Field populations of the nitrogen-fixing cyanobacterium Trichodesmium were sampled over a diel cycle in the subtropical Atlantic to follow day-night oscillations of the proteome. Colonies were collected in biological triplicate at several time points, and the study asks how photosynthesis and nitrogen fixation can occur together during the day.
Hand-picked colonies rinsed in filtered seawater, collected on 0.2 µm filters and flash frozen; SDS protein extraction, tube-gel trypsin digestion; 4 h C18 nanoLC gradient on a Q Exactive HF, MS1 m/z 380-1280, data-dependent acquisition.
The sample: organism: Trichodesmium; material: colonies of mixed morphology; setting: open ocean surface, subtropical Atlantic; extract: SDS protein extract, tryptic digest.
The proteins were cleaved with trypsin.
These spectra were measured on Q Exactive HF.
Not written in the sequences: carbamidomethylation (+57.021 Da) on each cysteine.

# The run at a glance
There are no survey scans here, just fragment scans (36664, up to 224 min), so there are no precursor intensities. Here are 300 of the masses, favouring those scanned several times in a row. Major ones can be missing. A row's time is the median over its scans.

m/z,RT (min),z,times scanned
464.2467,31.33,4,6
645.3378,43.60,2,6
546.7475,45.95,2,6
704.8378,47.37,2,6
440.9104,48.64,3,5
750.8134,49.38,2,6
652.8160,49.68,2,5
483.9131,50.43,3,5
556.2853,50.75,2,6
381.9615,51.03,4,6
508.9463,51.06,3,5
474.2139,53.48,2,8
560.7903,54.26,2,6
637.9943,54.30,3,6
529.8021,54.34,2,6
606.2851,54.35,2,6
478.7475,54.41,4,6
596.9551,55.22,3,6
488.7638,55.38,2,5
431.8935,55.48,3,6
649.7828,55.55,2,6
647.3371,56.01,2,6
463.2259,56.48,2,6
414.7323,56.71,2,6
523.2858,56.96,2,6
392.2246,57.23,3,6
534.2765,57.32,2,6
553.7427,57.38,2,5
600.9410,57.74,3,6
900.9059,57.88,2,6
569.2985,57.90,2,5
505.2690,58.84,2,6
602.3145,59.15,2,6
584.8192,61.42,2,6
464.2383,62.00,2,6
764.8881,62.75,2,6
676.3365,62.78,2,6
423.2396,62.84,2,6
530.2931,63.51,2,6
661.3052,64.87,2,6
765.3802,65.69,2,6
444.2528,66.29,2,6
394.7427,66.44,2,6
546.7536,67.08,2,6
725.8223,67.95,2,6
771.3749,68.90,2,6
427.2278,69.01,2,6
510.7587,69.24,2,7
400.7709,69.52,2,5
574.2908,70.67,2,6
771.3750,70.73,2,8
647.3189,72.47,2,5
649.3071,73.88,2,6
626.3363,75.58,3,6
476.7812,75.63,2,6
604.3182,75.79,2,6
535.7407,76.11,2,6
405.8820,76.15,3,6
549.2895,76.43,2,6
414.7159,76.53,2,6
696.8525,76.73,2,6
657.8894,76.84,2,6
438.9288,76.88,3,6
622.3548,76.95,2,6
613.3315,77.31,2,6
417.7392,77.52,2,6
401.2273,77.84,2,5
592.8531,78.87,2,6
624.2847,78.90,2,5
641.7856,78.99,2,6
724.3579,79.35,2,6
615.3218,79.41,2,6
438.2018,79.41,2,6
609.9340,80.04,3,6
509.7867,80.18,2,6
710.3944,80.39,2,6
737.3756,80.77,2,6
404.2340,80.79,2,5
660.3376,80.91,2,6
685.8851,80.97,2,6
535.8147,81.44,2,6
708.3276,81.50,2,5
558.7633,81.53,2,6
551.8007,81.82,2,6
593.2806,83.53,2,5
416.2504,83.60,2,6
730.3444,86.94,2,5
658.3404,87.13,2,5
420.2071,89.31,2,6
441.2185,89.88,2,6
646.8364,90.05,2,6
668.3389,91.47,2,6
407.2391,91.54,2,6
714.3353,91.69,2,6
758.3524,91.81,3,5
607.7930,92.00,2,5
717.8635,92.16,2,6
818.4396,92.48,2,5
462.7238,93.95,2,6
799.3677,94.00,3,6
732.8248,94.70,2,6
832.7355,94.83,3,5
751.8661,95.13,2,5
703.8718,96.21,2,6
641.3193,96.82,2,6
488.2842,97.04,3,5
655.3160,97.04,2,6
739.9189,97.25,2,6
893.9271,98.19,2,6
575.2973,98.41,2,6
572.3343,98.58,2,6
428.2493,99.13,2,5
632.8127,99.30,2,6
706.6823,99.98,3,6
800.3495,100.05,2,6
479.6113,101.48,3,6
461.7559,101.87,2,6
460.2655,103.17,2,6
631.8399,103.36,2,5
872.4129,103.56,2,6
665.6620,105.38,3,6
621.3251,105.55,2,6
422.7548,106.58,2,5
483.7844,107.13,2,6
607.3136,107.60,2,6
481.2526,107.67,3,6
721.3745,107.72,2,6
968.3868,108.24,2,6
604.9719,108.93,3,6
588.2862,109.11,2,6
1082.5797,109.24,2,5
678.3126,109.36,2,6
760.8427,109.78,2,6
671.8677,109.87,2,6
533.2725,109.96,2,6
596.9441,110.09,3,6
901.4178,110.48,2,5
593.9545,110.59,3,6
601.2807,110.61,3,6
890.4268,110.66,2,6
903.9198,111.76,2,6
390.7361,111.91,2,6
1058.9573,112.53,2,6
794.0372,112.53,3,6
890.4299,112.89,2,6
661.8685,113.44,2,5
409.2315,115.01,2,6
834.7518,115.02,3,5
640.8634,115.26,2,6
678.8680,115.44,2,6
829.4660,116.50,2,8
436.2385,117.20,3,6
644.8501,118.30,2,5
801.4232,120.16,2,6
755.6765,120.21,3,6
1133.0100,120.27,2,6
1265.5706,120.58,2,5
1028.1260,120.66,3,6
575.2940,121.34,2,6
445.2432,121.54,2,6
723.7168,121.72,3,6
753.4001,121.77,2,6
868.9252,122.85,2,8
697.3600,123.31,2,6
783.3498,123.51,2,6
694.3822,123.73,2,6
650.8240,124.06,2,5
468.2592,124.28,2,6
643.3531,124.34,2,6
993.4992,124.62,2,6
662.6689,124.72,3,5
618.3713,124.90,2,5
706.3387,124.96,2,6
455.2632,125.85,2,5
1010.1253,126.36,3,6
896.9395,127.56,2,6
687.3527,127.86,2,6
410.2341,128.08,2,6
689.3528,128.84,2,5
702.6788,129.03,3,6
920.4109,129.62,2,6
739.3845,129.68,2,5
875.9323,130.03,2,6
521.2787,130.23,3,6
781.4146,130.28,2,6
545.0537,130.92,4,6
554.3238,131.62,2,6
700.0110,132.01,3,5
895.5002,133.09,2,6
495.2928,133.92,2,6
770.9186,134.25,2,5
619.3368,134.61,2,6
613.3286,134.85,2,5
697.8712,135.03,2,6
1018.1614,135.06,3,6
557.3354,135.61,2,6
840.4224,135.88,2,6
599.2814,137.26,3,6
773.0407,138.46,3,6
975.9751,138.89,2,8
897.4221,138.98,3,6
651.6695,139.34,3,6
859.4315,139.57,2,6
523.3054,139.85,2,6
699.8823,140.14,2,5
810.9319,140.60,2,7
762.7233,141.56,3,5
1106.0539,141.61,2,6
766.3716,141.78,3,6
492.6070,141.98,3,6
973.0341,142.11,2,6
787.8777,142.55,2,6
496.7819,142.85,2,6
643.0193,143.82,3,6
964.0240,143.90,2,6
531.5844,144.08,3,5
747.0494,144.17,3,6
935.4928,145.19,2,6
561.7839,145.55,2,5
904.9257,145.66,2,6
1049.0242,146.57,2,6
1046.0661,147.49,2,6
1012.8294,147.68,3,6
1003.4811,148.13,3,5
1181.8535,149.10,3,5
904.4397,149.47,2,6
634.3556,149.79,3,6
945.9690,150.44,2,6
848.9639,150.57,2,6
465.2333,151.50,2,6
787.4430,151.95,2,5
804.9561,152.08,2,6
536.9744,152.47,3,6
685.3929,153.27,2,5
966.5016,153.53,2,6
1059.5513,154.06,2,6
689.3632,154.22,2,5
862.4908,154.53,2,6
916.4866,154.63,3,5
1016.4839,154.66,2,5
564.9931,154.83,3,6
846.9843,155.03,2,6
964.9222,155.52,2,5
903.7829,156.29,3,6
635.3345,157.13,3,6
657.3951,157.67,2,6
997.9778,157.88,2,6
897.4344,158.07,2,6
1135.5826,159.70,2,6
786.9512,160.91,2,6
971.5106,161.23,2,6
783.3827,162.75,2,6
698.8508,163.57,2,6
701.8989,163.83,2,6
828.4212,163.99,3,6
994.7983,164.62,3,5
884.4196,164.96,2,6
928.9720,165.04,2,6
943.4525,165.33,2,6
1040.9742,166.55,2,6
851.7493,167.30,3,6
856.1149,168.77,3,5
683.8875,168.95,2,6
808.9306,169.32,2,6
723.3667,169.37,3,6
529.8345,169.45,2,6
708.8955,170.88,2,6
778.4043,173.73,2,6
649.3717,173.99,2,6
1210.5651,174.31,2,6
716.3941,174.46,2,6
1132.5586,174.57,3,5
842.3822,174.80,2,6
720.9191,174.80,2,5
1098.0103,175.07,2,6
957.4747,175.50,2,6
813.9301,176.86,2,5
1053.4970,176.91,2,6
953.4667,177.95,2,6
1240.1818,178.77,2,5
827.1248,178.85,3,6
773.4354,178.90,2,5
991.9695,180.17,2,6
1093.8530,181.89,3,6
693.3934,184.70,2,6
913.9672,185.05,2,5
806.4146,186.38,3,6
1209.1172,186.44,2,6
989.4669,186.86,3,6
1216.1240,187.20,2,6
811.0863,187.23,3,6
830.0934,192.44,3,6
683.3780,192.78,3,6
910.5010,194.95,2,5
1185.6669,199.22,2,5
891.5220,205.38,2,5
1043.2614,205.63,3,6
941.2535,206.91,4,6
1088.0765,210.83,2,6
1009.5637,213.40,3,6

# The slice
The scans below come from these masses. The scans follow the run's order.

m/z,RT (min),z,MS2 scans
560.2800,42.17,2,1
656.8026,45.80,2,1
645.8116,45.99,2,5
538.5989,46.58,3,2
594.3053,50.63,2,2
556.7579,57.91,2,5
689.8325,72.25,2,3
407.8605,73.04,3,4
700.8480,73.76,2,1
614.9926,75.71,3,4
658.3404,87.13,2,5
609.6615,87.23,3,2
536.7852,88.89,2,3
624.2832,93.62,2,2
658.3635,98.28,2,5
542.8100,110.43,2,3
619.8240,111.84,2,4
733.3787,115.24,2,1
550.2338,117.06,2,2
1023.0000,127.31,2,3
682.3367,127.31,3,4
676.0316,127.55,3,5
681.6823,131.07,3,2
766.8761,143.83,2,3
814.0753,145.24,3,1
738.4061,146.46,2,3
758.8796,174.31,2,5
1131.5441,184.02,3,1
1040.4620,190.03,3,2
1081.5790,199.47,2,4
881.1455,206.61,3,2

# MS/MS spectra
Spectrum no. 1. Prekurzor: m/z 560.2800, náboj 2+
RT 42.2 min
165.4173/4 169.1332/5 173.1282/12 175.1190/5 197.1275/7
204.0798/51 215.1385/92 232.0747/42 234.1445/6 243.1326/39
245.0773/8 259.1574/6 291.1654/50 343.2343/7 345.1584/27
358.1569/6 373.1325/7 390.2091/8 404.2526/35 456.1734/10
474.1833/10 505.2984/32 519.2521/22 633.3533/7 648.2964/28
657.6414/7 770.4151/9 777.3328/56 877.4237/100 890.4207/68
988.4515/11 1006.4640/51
Putative peptide: IEDEQTLGSK, very high
Fragment matches: 877.42: y8; 215.14: a2; 1006.46: y9; 291.17: y3; 243.13: b2; 404.25: y4; 505.30: y5; 988.45: y9-H2O; 474.18: internal DEQT; 245.08: internal ED; 633.35: y6; 373.13: internal DEQ; 358.16: b3; 234.14: y2

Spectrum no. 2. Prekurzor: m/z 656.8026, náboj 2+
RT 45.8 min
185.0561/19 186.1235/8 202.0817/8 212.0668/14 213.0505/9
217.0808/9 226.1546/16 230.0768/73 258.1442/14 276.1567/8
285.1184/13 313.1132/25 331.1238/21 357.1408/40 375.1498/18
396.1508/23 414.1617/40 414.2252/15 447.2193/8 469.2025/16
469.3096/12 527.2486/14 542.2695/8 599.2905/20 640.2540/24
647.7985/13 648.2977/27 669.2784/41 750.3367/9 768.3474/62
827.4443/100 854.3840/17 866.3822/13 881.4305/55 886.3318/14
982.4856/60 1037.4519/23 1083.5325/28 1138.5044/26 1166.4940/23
Putative peptide: DNTTIVAEGNEK + a sodium ion in place of a proton (+21.982 Da) (site open), high
Fragment matches: 230.08: b2; 768.35: y7; 982.49: y9; 881.43: y8; 669.28: y6; 414.16: b4-H2O; 1083.53: y10; 648.30: prec-NH3++; 1138.50: a11; 313.11: b3-H2O; 1166.49: b11; 1037.45: b10; 331.12: b3; 599.29: y11++; 258.14: y2-H2O; 527.25: b5-H2O; 212.07: b2-H2O; 647.80: prec-H2O++; 866.38: b8; 213.05: b2-NH3; 750.34: y7-H2O; 276.16: y2; 542.27: y10++; 202.08: a2; 447.22: y4

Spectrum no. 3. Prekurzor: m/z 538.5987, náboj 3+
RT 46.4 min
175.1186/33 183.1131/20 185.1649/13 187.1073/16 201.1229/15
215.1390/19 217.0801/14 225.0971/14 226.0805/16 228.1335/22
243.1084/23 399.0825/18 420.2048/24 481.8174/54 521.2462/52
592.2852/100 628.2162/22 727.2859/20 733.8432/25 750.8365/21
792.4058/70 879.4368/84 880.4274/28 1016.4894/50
Putative peptide: INQNQHSSLATMNR, very high
Fragment matches: 592.29: y5; 879.44: y8; 792.41: y7; 521.25: y4; 1016.49: y9; 175.12: y1; 420.20: y3; 243.11: internal NQ; 228.13: b2; 183.11: internal SL-H2O; 201.12: internal SL; 225.10: internal HS

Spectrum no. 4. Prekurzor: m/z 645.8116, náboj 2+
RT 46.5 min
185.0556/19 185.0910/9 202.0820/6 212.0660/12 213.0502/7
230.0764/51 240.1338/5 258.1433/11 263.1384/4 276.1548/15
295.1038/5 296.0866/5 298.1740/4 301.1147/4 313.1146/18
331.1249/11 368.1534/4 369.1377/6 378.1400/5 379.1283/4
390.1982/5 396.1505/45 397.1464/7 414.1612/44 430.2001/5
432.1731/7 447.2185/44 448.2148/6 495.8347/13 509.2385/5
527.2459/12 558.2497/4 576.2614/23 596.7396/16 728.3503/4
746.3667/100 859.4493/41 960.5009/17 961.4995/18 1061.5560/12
Compared with scan 2, this peptide measures about 21.98 Da lighter. Recurring here: that scan's b2, b3, y2 and y4. Shifted by that mass: that scan's y7 to 746.37, y8 to 859.45, y9 to 960.50, y10 to 1061.56.
Putative peptide: DNTTIVAEGNEK, very high
Fragment matches: 746.37: y7; 230.08: b2; 447.22: y4; 414.16: b4-H2O; 859.45: y8; 576.26: y5; 961.50: y9 isotope; 313.11: b3-H2O; 960.50: y9; 276.15: y2; 212.07: b2-H2O; 527.25: b5-H2O; 1061.56: y10; 331.12: b3; 258.14: y2-H2O; 213.05: b2-NH3; 432.17: b4; 202.08: a2; 390.20: y3; 728.35: y7-H2O; 301.11: internal EGN; 558.25: y5-H2O

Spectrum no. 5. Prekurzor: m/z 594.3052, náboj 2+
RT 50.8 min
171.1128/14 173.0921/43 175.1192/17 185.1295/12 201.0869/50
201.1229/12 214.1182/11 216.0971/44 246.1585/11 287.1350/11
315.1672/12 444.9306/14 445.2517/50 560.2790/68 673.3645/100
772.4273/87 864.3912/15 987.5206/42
Putative peptide: AESQVLDAQAR, very high
Fragment matches: 673.36: y6; 772.43: y7; 560.28: y5; 201.09: b2; 445.25: y4; 216.10: internal SQ; 173.09: a2; 987.52: y9; 175.12: y1; 315.17: internal SQV; 246.16: y2

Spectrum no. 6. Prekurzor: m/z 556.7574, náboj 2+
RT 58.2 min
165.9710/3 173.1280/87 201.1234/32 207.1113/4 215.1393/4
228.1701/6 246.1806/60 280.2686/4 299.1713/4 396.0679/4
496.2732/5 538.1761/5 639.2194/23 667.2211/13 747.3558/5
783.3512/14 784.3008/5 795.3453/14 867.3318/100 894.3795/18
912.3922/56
Putative peptide: TVEGDDIDVK plus a sodium ion in place of a proton (+21.982 Da), site not determined, low
Fragment matches: 867.33: b8; 173.13: a2; 246.18: y2; 912.39: y8; 201.12: b2; 894.38: y8-H2O; 783.35: y7; 228.17: y2-H2O; 496.27: y4

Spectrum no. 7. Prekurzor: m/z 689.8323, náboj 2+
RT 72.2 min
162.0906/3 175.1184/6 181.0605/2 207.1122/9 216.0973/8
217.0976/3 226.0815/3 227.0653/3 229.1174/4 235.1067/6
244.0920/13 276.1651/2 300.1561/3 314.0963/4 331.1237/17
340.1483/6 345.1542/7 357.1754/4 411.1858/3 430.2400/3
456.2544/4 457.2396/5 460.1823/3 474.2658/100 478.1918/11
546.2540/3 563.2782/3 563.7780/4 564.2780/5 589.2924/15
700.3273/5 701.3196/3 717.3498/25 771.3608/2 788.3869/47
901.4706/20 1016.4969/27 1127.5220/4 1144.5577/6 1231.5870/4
Putative peptide: FSQDLAQDPTTR, very high
Fragment matches: 474.27: y4; 788.39: y7; 1016.50: y9; 717.35: y6; 901.47: y8; 331.12: internal SQD; 589.29: y5; 244.09: internal QD; 478.19: b4; 207.11: a2; 216.10: internal SQ; 345.15: b3-H2O; 175.12: y1; 235.11: b2; 1144.56: y10; 700.33: y6-NH3; 457.24: y4-NH3; 564.28: y10-H2O++ isotope; 1231.59: y11; 563.78: y10-H2O++; 357.18: internal QDL; 1127.52: y10-NH3; 229.12: internal DL; 456.25: y4-H2O; 217.10: b2-H2O; 300.16: internal DLA; 460.18: b4-H2O; 771.36: y7-NH3; 276.17: y2

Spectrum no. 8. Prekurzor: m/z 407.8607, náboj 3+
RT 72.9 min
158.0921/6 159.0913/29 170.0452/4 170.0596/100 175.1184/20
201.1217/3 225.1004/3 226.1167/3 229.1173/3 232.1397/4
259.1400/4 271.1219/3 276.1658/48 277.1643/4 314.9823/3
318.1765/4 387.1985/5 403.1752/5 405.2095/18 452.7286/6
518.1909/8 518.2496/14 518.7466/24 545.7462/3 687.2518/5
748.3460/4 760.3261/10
Putative peptide: WMRDDLETR, very high
Fragment matches: 276.17: y2; 159.09: immonium W; 175.12: y1; 405.21: y3; 518.25: y8++; 158.09: y1-NH3; 452.73: y7++; 387.20: y3-H2O; 403.18: internal MRD; 687.25: b5-NH3; 748.35: y6; 259.14: y2-NH3; 229.12: internal DL; 201.12: internal DL-CO

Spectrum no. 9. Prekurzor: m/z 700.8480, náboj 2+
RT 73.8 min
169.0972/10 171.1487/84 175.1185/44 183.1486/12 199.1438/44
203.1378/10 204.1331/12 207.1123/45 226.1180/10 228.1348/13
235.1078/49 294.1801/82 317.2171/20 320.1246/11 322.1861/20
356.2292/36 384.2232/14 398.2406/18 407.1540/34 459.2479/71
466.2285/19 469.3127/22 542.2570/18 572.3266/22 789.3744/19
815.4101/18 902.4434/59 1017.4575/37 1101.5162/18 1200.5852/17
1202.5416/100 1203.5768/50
Putative peptide: VVGQDSNEIHFR, very high
Fragment matches: 1202.54: y10; 171.15: a2; 459.25: y3; 902.44: y7; 175.12: y1; 199.14: b2; 1017.46: y8; 356.23: a4; 572.33: y4; 322.19: y2; 815.41: y6; 384.22: b4

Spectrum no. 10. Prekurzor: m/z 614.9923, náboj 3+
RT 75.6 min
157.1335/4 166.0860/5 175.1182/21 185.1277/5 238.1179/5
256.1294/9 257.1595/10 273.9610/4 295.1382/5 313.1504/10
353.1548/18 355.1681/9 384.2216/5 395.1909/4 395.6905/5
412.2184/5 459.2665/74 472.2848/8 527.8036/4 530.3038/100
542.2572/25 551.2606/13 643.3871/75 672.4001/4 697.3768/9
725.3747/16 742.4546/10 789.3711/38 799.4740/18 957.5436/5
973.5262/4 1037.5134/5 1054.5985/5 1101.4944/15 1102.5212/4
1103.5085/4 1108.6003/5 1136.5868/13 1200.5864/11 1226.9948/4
Putative peptide: VM[Oxidation]MRPASPGTGVIAGGAVR, very low; alternatively VMM[Dioxidation]RPAAPGTGVIAGGAVR, very low; alternatively VM[Dioxidation]MRPAAPGTGVIAGGAVR, very low
Fragment matches for the leading candidate: 530.30: y6; 643.39: y7; 459.27: y5; 789.37: b7; 542.26: b11-H2O++; 175.12: y1; 799.47: y9; 725.37: b7-CH4SO; 551.26: b11++; 1136.59: b12-CH4SO; 1200.59: b12; 313.15: internal ASPG; 257.16: y2-NH3; 742.45: y8; 256.13: internal PAS; 412.22: internal PGTGV; 1054.60: y12; 238.12: internal PAS-H2O; 957.54: y11; 1037.51: b11-CH4SO; 185.13: internal IA; 157.13: internal IA-CO; 395.19: b7++; 527.80: y12++

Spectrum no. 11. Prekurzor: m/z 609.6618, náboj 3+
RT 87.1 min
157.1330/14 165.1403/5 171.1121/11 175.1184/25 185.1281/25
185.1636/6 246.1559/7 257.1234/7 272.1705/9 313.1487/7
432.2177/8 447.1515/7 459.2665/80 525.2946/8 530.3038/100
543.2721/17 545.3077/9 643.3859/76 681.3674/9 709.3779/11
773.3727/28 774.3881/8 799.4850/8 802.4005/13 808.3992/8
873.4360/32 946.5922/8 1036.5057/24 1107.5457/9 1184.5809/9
Putative peptide: VMMRPASPGTGVIAGGAVR, low; alternatively VMM[Oxidation]RPAAPGTGVIAGGAVR, very low; alternatively VM[Oxidation]MRPAAPGTGVIAGGAVR, very low
Fragment matches for the leading candidate: 530.30: y6; 459.27: y5; 643.39: y7; 773.37: b7; 175.12: y1; 185.13: internal IA; 543.27: b11++; 157.13: internal IA-CO; 171.11: internal AV; 1184.58: b12; 799.49: y9; 313.15: internal ASPG; 257.12: internal AGGA

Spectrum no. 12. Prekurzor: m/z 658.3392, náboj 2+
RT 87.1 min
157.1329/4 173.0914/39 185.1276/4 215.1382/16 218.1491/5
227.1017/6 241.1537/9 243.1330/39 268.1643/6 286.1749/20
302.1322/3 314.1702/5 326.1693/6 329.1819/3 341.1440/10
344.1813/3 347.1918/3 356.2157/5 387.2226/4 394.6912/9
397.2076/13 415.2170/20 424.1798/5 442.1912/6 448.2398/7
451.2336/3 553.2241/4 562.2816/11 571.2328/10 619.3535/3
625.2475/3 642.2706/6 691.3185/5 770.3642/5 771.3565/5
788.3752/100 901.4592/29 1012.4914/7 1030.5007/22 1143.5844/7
Putative peptide: TAIELPENTEAK, very high
Fragment matches: 788.38: y7; 173.09: b2; 243.13: internal IE; 901.46: y8; 1030.50: y9; 415.22: b4; 286.17: b3; 215.14: internal IE-CO; 397.21: b4-H2O; 562.28: y5; 341.14: internal PEN; 571.23: internal PENTE; 394.69: y7++; 1143.58: y10; 448.24: y4; 1012.49: y9-H2O; 642.27: internal PENTEA; 442.19: internal PENT; 268.16: b3-H2O; 227.10: internal PE; 770.36: y7-H2O; 218.15: y2; 771.36: y7-NH3; 691.32: y6; 314.17: internal AIE; 356.22: internal IEL; 185.13: internal AI; 387.22: a4; 157.13: internal AI-CO; 302.13: internal TEA; 451.23: y8++; 329.18: y3-H2O; 347.19: y3

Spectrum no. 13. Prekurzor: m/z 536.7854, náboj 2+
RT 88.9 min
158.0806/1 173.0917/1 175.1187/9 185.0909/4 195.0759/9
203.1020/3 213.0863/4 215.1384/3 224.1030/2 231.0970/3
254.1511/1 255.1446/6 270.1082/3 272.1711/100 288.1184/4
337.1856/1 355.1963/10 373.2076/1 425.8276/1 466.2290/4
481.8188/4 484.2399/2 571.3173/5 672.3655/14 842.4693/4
Putative peptide: ETGITALDPR, very high
Fragment matches: 272.17: y2; 672.37: y6; 175.12: y1; 255.14: y2-NH3; 571.32: y5; 288.12: b3; 213.09: b2-H2O; 842.47: y8; 270.11: b3-H2O; 231.10: b2; 203.10: a2; 215.14: internal IT; 484.24: b5-H2O; 373.21: internal TGIT; 173.09: internal TA

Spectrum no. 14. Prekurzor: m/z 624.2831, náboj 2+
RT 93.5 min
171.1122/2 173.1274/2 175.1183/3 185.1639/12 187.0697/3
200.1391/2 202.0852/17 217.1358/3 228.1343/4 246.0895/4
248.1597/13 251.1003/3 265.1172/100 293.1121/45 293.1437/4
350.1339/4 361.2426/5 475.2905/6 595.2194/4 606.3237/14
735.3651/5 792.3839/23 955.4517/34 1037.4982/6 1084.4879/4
Putative peptide: YEYGEMNITK, very high
Fragment matches: 265.12: a2; 293.11: b2; 955.45: y8; 792.38: y7; 606.32: y5; 248.16: y2; 475.29: y4; 735.37: y6; 361.24: y3; 350.13: internal EYG; 1084.49: y9; 246.09: internal MN; 228.13: internal NI; 187.07: internal GE; 200.14: internal NI-CO

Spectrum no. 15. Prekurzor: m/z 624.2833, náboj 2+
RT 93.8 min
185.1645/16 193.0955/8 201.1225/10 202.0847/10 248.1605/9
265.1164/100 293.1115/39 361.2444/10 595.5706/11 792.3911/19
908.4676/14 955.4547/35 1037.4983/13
Same precursor as scan 14 and at about the same time. Recurring here: that scan's b2, y2, y3, y7 and y8.
Putative peptide: YEYGEMNITK, high
Fragment matches: 265.12: a2; 293.11: b2; 955.45: y8; 792.39: y7; 361.24: y3; 248.16: y2

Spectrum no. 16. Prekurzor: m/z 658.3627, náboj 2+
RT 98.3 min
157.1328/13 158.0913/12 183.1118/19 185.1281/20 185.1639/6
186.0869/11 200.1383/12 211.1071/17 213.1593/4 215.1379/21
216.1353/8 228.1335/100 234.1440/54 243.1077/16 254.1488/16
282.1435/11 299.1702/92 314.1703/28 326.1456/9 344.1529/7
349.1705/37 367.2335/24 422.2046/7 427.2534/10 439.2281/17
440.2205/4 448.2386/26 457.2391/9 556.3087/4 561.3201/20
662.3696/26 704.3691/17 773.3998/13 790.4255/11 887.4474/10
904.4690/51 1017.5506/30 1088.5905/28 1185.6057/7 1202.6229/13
Putative peptide: INALNQTLVDSK, very high
Fragment matches: 228.13: b2; 299.17: b3; 234.14: y2; 904.47: y8; 349.17: y3; 1017.55: y9; 1088.59: y10; 662.37: y6; 448.24: y4; 215.14: internal TL; 561.32: y5; 185.13: internal AL; 211.11: b2-NH3; 243.11: internal NQ; 157.13: internal AL-CO; 773.40: y7-NH3; 1202.62: y11; 200.14: a2; 158.09: internal NA-CO; 790.43: y7; 186.09: internal NA; 282.14: b3-NH3; 887.45: y8-NH3; 457.24: internal LNQT; 326.15: internal NQT-H2O; 216.14: y2-H2O; 1185.61: y11-NH3; 344.15: internal NQT; 185.16: internal LV-CO; 213.16: internal LV

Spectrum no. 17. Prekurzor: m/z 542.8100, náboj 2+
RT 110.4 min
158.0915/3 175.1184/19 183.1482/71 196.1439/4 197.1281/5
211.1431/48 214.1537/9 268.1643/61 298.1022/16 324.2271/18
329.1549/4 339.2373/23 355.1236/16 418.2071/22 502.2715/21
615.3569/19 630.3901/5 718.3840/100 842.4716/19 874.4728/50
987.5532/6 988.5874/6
Putative peptide: PIGVPSVPYR, high
Fragment matches: 718.38: y6; 183.15: a2; 268.16: b3; 874.47: y8; 211.14: b2; 418.21: y3-NH3; 175.12: y1; 987.55: y9; 197.13: internal VP; 158.09: y1-NH3

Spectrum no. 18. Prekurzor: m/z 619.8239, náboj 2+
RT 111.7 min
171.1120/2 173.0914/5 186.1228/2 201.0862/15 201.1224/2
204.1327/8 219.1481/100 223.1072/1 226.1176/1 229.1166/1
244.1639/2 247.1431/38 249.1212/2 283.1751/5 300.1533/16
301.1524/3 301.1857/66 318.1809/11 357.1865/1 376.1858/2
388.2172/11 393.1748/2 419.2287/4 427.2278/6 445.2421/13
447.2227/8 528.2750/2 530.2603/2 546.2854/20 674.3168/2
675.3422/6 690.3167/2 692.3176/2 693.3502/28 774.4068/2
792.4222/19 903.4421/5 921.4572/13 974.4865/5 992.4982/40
Putative peptide: unassigned

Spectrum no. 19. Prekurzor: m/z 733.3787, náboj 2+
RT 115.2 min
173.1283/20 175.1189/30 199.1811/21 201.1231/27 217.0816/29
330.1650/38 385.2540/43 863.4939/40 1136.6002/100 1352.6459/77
Putative peptide: ISEDGTTYTIPIR, very high
Fragment matches: 1136.60: y10; 1352.65: y12; 385.25: y3; 863.49: y7; 330.17: b3; 175.12: y1; 217.08: internal SE; 201.12: b2; 173.13: a2

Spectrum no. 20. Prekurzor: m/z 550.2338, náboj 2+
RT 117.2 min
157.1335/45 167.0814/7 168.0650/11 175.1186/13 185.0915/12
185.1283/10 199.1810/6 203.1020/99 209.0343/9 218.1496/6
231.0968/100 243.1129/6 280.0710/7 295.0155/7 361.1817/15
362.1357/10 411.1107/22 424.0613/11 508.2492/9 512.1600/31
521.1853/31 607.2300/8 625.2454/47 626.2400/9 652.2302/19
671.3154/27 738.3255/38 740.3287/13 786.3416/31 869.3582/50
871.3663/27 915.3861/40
Putative peptide: no reliable match

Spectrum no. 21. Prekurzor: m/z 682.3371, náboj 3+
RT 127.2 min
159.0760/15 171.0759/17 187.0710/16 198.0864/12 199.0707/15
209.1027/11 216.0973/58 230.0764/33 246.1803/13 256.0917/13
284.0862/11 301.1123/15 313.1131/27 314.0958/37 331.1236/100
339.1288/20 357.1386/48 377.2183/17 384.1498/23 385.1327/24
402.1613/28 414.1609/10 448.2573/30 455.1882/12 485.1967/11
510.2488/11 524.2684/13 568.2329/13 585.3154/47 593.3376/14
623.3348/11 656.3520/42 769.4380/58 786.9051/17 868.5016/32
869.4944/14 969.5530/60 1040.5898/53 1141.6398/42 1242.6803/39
Putative peptide: TNDAAGDGTTTATVLAHAMVK, very high
Fragment matches: 331.12: b3; 969.55: y9; 216.10: b2; 769.44: y7; 1040.59: y10; 585.32: y5; 1141.64: y11; 656.35: y6; 1242.68: y12; 314.10: b3-NH3; 230.08: internal ND; 868.50: y8; 448.26: y4; 402.16: b4; 313.11: b3-H2O; 385.13: b4-NH3; 384.15: b4-H2O; 786.91: y16++; 377.22: y3; 187.07: internal DA; 301.11: internal NDA; 159.08: internal GT; 199.07: b2-NH3; 246.18: y2; 198.09: b2-H2O; 455.19: b5-H2O; 209.10: internal AH

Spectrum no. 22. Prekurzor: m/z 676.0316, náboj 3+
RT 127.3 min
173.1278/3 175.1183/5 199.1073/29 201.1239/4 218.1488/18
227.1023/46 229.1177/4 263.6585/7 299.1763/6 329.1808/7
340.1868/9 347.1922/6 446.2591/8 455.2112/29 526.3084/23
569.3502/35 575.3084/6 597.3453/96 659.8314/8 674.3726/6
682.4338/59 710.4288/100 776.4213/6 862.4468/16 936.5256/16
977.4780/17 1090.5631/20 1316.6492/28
Putative peptide: RQLQAIPELDSTVEVEAK, very high
Fragment matches: 710.43: b6; 597.35: b5; 682.43: a6; 227.10: internal PE; 569.35: a5; 199.11: internal PE-CO; 455.21: internal PELD; 1316.65: y12; 526.31: b4; 1090.56: y10; 218.15: y2; 977.48: y9; 862.45: y8; 936.53: b8; 340.19: internal IPE; 446.26: y4; 263.66: b4++; 329.18: y3-H2O; 575.31: y5; 299.18: b5++; 347.19: y3; 674.37: y6; 201.12: y2-NH3; 229.12: internal LD

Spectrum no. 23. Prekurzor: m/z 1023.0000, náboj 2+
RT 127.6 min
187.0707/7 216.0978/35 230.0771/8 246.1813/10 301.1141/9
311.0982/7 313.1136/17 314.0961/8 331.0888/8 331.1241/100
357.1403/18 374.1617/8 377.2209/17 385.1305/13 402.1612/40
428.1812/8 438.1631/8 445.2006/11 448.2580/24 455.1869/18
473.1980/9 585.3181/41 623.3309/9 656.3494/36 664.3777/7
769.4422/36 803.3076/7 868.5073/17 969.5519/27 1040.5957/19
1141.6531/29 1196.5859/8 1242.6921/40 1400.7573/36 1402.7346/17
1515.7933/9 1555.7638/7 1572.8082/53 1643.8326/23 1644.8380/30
The same neutral mass as scan 21, at another charge and at about the same time. The peaks in common include scan 21's y5, y6, y7, y8, y9, y10, y11 and y12.
Putative peptide: TNDAAGDGTTTATVLAHAMVK, very high
Fragment matches: 331.12: b3; 1572.81: y16; 585.32: y5; 402.16: b4; 1242.69: y12; 656.35: y6; 1400.76: y14; 769.44: y7; 216.10: b2; 1644.84: y17 isotope; 1141.65: y11; 969.55: y9; 448.26: y4; 1643.83: y17; 1040.60: y10; 455.19: b5-H2O; 868.51: y8; 313.11: b3-H2O; 377.22: y3; 385.13: b4-NH3; 445.20: a5; 246.18: y2; 301.11: internal NDA; 1515.79: y15; 473.20: b5; 230.08: internal ND; 314.10: b3-NH3; 1555.76: y16-NH3; 803.31: b9; 187.07: internal DA

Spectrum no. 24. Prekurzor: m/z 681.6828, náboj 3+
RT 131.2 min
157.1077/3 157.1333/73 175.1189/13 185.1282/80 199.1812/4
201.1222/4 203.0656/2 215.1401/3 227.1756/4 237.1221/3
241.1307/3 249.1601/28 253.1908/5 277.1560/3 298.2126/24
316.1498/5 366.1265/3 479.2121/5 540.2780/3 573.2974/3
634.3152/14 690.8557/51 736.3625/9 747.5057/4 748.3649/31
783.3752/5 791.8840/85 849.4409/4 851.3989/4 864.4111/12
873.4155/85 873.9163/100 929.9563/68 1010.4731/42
Putative peptide: no reliable match

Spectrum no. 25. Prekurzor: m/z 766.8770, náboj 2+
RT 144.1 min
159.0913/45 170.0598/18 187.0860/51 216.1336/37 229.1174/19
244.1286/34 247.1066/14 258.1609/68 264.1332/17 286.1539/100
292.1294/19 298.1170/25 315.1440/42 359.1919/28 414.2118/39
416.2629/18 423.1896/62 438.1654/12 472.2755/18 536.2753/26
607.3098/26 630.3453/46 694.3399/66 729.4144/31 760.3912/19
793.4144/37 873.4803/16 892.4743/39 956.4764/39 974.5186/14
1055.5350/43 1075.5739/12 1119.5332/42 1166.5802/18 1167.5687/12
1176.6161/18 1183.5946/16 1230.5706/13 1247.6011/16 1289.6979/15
Putative peptide: VWQYYVSAIM[Oxidation]EK, very high
Fragment matches: 286.15: b2; 258.16: a2; 694.34: y6; 423.19: y3; 630.35: y6-CH4SO; 159.09: immonium W; 1055.54: y9-CH4SO; 1119.53: y9; 315.14: internal WQ; 414.21: b3; 956.48: y8; 892.47: y8-CH4SO; 793.41: y7; 729.41: y7-CH4SO; 359.19: y3-CH4SO; 536.28: y4; 607.31: y5; 292.13: internal QY; 472.28: y4-CH4SO; 264.13: internal QY-CO; 1183.59: y10-CH4SO; 1247.60: y10; 1230.57: y10-NH3

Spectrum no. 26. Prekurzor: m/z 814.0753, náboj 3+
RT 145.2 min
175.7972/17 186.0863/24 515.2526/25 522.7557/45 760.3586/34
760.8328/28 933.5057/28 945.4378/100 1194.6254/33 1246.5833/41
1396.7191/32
Putative peptide: RGETASSAGQVMAFNGLTAETLTK, low
Fragment matches: 945.44: b10; 522.76: b11++; 1246.58: b13; 760.36: b8; 1194.63: y11; 1396.72: y13; 515.25: b5; 186.09: internal GQ

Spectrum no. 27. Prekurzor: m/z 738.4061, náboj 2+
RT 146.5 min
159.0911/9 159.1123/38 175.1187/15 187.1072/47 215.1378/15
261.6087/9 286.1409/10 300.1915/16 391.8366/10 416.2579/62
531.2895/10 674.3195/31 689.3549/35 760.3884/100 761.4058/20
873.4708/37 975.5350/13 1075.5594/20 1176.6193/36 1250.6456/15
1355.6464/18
Putative peptide: SVLTTTIASAD[Methyl]LGGR, moderate; alternatively SVLTTTIASADLGGR[Methyl], very low
The doubt is over which residue is modified.
Fragment matches for the leading candidate: 760.39: y8; 187.11: b2; 159.11: a2; 873.47: y9; 1176.62: y12; 689.35: y7; 1075.56: y11; 300.19: b3; 215.14: internal LT; 175.12: y1; 531.29: y5

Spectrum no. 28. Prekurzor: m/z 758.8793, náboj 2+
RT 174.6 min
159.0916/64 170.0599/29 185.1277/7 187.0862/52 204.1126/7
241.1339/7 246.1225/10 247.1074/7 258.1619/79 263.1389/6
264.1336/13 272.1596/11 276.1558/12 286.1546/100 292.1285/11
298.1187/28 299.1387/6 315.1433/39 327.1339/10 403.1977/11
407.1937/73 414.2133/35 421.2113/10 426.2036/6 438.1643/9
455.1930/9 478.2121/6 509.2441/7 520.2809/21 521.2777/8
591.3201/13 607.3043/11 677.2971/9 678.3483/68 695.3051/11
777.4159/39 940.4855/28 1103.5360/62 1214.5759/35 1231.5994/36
Relative to scan 25, the neutral mass is about 16.00 Da lighter. The peaks in common include that scan's b2 and b3. Shifted by that mass: that scan's y3 to 407.19, y4 to 520.28, y5 to 591.32, y6 to 678.35, y7 to 777.42.
Putative peptide: VWQYYVSAIMEK, very high
Fragment matches: 286.15: b2; 258.16: a2; 407.19: y3; 678.35: y6; 159.09: immonium W; 1103.54: y9; 777.42: y7; 315.14: internal WQ; 1231.60: y10; 1214.58: y10-NH3; 414.21: b3; 940.49: y8; 520.28: y4; 264.13: internal QY-CO; 591.32: y5; 276.16: y2; 607.30: y10-H2O++; 292.13: internal QY; 403.20: internal SAIM; 272.16: internal SAI; 327.13: internal YY; 455.19: internal QYY; 185.13: internal AI; 263.14: internal YV; 426.20: internal YYV; 299.14: internal YY-CO

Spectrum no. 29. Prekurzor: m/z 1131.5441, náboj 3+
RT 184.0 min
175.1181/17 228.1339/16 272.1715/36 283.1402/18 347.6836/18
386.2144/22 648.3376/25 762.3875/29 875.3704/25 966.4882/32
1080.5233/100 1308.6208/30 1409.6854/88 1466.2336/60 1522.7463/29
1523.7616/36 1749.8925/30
Putative peptide: AAEYMTHAPNGSINSVGGIITDINGFNYVNPR, high
Fragment matches: 1080.52: y9; 1409.69: y12; 272.17: y2; 1523.76: y13 isotope; 966.49: y8; 1308.62: y11; 1749.89: y16; 762.39: y6; 1522.75: y13; 648.34: y5; 875.37: b8; 386.21: y3; 283.14: internal APN; 175.12: y1; 228.13: internal IN

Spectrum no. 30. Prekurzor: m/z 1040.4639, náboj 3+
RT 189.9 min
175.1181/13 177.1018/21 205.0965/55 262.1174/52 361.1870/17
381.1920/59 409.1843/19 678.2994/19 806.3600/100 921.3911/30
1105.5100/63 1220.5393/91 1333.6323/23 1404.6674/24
Putative peptide: GFGFVEMSSEN[Deamidated]EEQKAIEALDGAEWMGR via the M+1 peak, moderate; alternatively GFGFVEMSSENEEQ[Deamidated]KAIEALDGAEWMGR via the M+1 peak, very low
Fragment matches for the leading candidate: 806.36: y7; 1105.51: y10; 381.19: a4; 205.10: b2; 262.12: b3; 921.39: y8; 177.10: a2; 409.18: b4; 678.30: y5; 175.12: y1

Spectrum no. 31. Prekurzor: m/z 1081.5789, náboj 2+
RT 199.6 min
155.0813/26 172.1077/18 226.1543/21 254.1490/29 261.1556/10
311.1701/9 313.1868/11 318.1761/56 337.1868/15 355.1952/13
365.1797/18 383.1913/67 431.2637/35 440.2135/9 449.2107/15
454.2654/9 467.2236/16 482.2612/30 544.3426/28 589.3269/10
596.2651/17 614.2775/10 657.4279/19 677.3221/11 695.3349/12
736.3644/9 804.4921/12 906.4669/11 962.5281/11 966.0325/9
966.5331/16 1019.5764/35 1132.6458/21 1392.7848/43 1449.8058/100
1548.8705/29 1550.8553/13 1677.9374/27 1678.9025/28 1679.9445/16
Putative peptide: GSSPGVEVGPYLSQFLLIGNK, very high
Fragment matches: 1449.81: y13; 383.19: internal PGVE; 318.18: y3; 1392.78: y12; 1019.58: y9; 431.26: y4; 482.26: internal PGVEV; 1548.87: y14; 254.15: internal PGV; 544.34: y5; 1677.94: y15; 155.08: internal PG; 657.43: y6; 596.27: b7-H2O; 966.53: y18++ isotope; 467.22: b6-H2O; 695.33: b8-H2O; 804.49: y7; 261.16: y2; 614.28: b7; 966.03: y18++; 736.36: internal PYLSQF

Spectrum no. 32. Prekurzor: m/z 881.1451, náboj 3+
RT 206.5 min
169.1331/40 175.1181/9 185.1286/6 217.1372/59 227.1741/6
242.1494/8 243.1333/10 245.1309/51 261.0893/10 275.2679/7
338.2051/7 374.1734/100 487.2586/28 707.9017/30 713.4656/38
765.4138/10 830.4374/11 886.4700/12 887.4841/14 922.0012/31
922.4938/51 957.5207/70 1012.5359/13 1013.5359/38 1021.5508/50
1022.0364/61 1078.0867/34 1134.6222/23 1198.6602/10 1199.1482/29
Putative peptide: VME[Methyl]LLQAAIEDTVSRED[Methyl]LAILQR, very low; alternatively VME[Methyl]LLQAAIEDTVSRE[Methyl]DLAILQR, very low
The doubt is over which residue is modified.
Fragment matches for the leading candidate: 374.17: b3; 957.52: y17++; 1021.55: y18++; 713.47: y6; 1078.09: y19++; 922.00: y16++; 707.90: y12++; 487.26: b4; 1134.62: y20++; 1012.54: b18-H2O++; 886.47: y15++; 765.41: y13++; 243.13: internal IE; 175.12: y1; 242.15: internal LQ; 227.17: internal LL; 185.13: internal AI

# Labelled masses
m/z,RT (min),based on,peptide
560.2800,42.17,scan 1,IEDEQTLGSK
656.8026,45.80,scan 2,DNTTIVAEGNEK with a sodium ion in place of a proton (+21.982 Da) (unlocalised)
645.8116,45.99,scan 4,DNTTIVAEGNEK
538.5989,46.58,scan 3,INQNQHSSLATMNR
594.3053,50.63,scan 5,AESQVLDAQAR
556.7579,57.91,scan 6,TVEGDDIDVK + a sodium ion in place of a proton (+21.982 Da) (site open) (only a guess)
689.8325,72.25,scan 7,FSQDLAQDPTTR
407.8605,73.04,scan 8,WMRDDLETR
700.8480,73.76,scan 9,VVGQDSNEIHFR
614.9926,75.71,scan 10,VM[Oxidation]MRPASPGTGVIAGGAVR (only a guess)
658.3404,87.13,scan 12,TAIELPENTEAK
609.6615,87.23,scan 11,VMMRPASPGTGVIAGGAVR (only a guess)
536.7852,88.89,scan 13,ETGITALDPR
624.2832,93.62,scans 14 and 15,YEYGEMNITK
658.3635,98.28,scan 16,INALNQTLVDSK
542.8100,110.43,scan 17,PIGVPSVPYR
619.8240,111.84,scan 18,unassigned
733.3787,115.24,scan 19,ISEDGTTYTIPIR
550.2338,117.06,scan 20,unassigned
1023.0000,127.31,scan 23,TNDAAGDGTTTATVLAHAMVK
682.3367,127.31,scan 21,TNDAAGDGTTTATVLAHAMVK
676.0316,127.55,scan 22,RQLQAIPELDSTVEVEAK
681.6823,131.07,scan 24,unassigned
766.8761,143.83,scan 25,VWQYYVSAIM[Oxidation]EK
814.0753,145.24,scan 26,RGETASSAGQVMAFNGLTAETLTK (uncertain)
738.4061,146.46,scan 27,SVLTTTIASAD[Methyl]LGGR (site uncertain)
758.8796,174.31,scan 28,VWQYYVSAIMEK
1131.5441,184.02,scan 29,AAEYMTHAPNGSINSVGGIITDINGFNYVNPR
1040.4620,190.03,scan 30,GFGFVEMSSEN[Deamidated]EEQKAIEALDGAEWMGR via the M+1 peak (uncertain)
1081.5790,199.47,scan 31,GSSPGVEVGPYLSQFLLIGNK
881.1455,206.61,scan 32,VME[Methyl]LLQAAIEDTVSRED[Methyl]LAILQR (only a guess)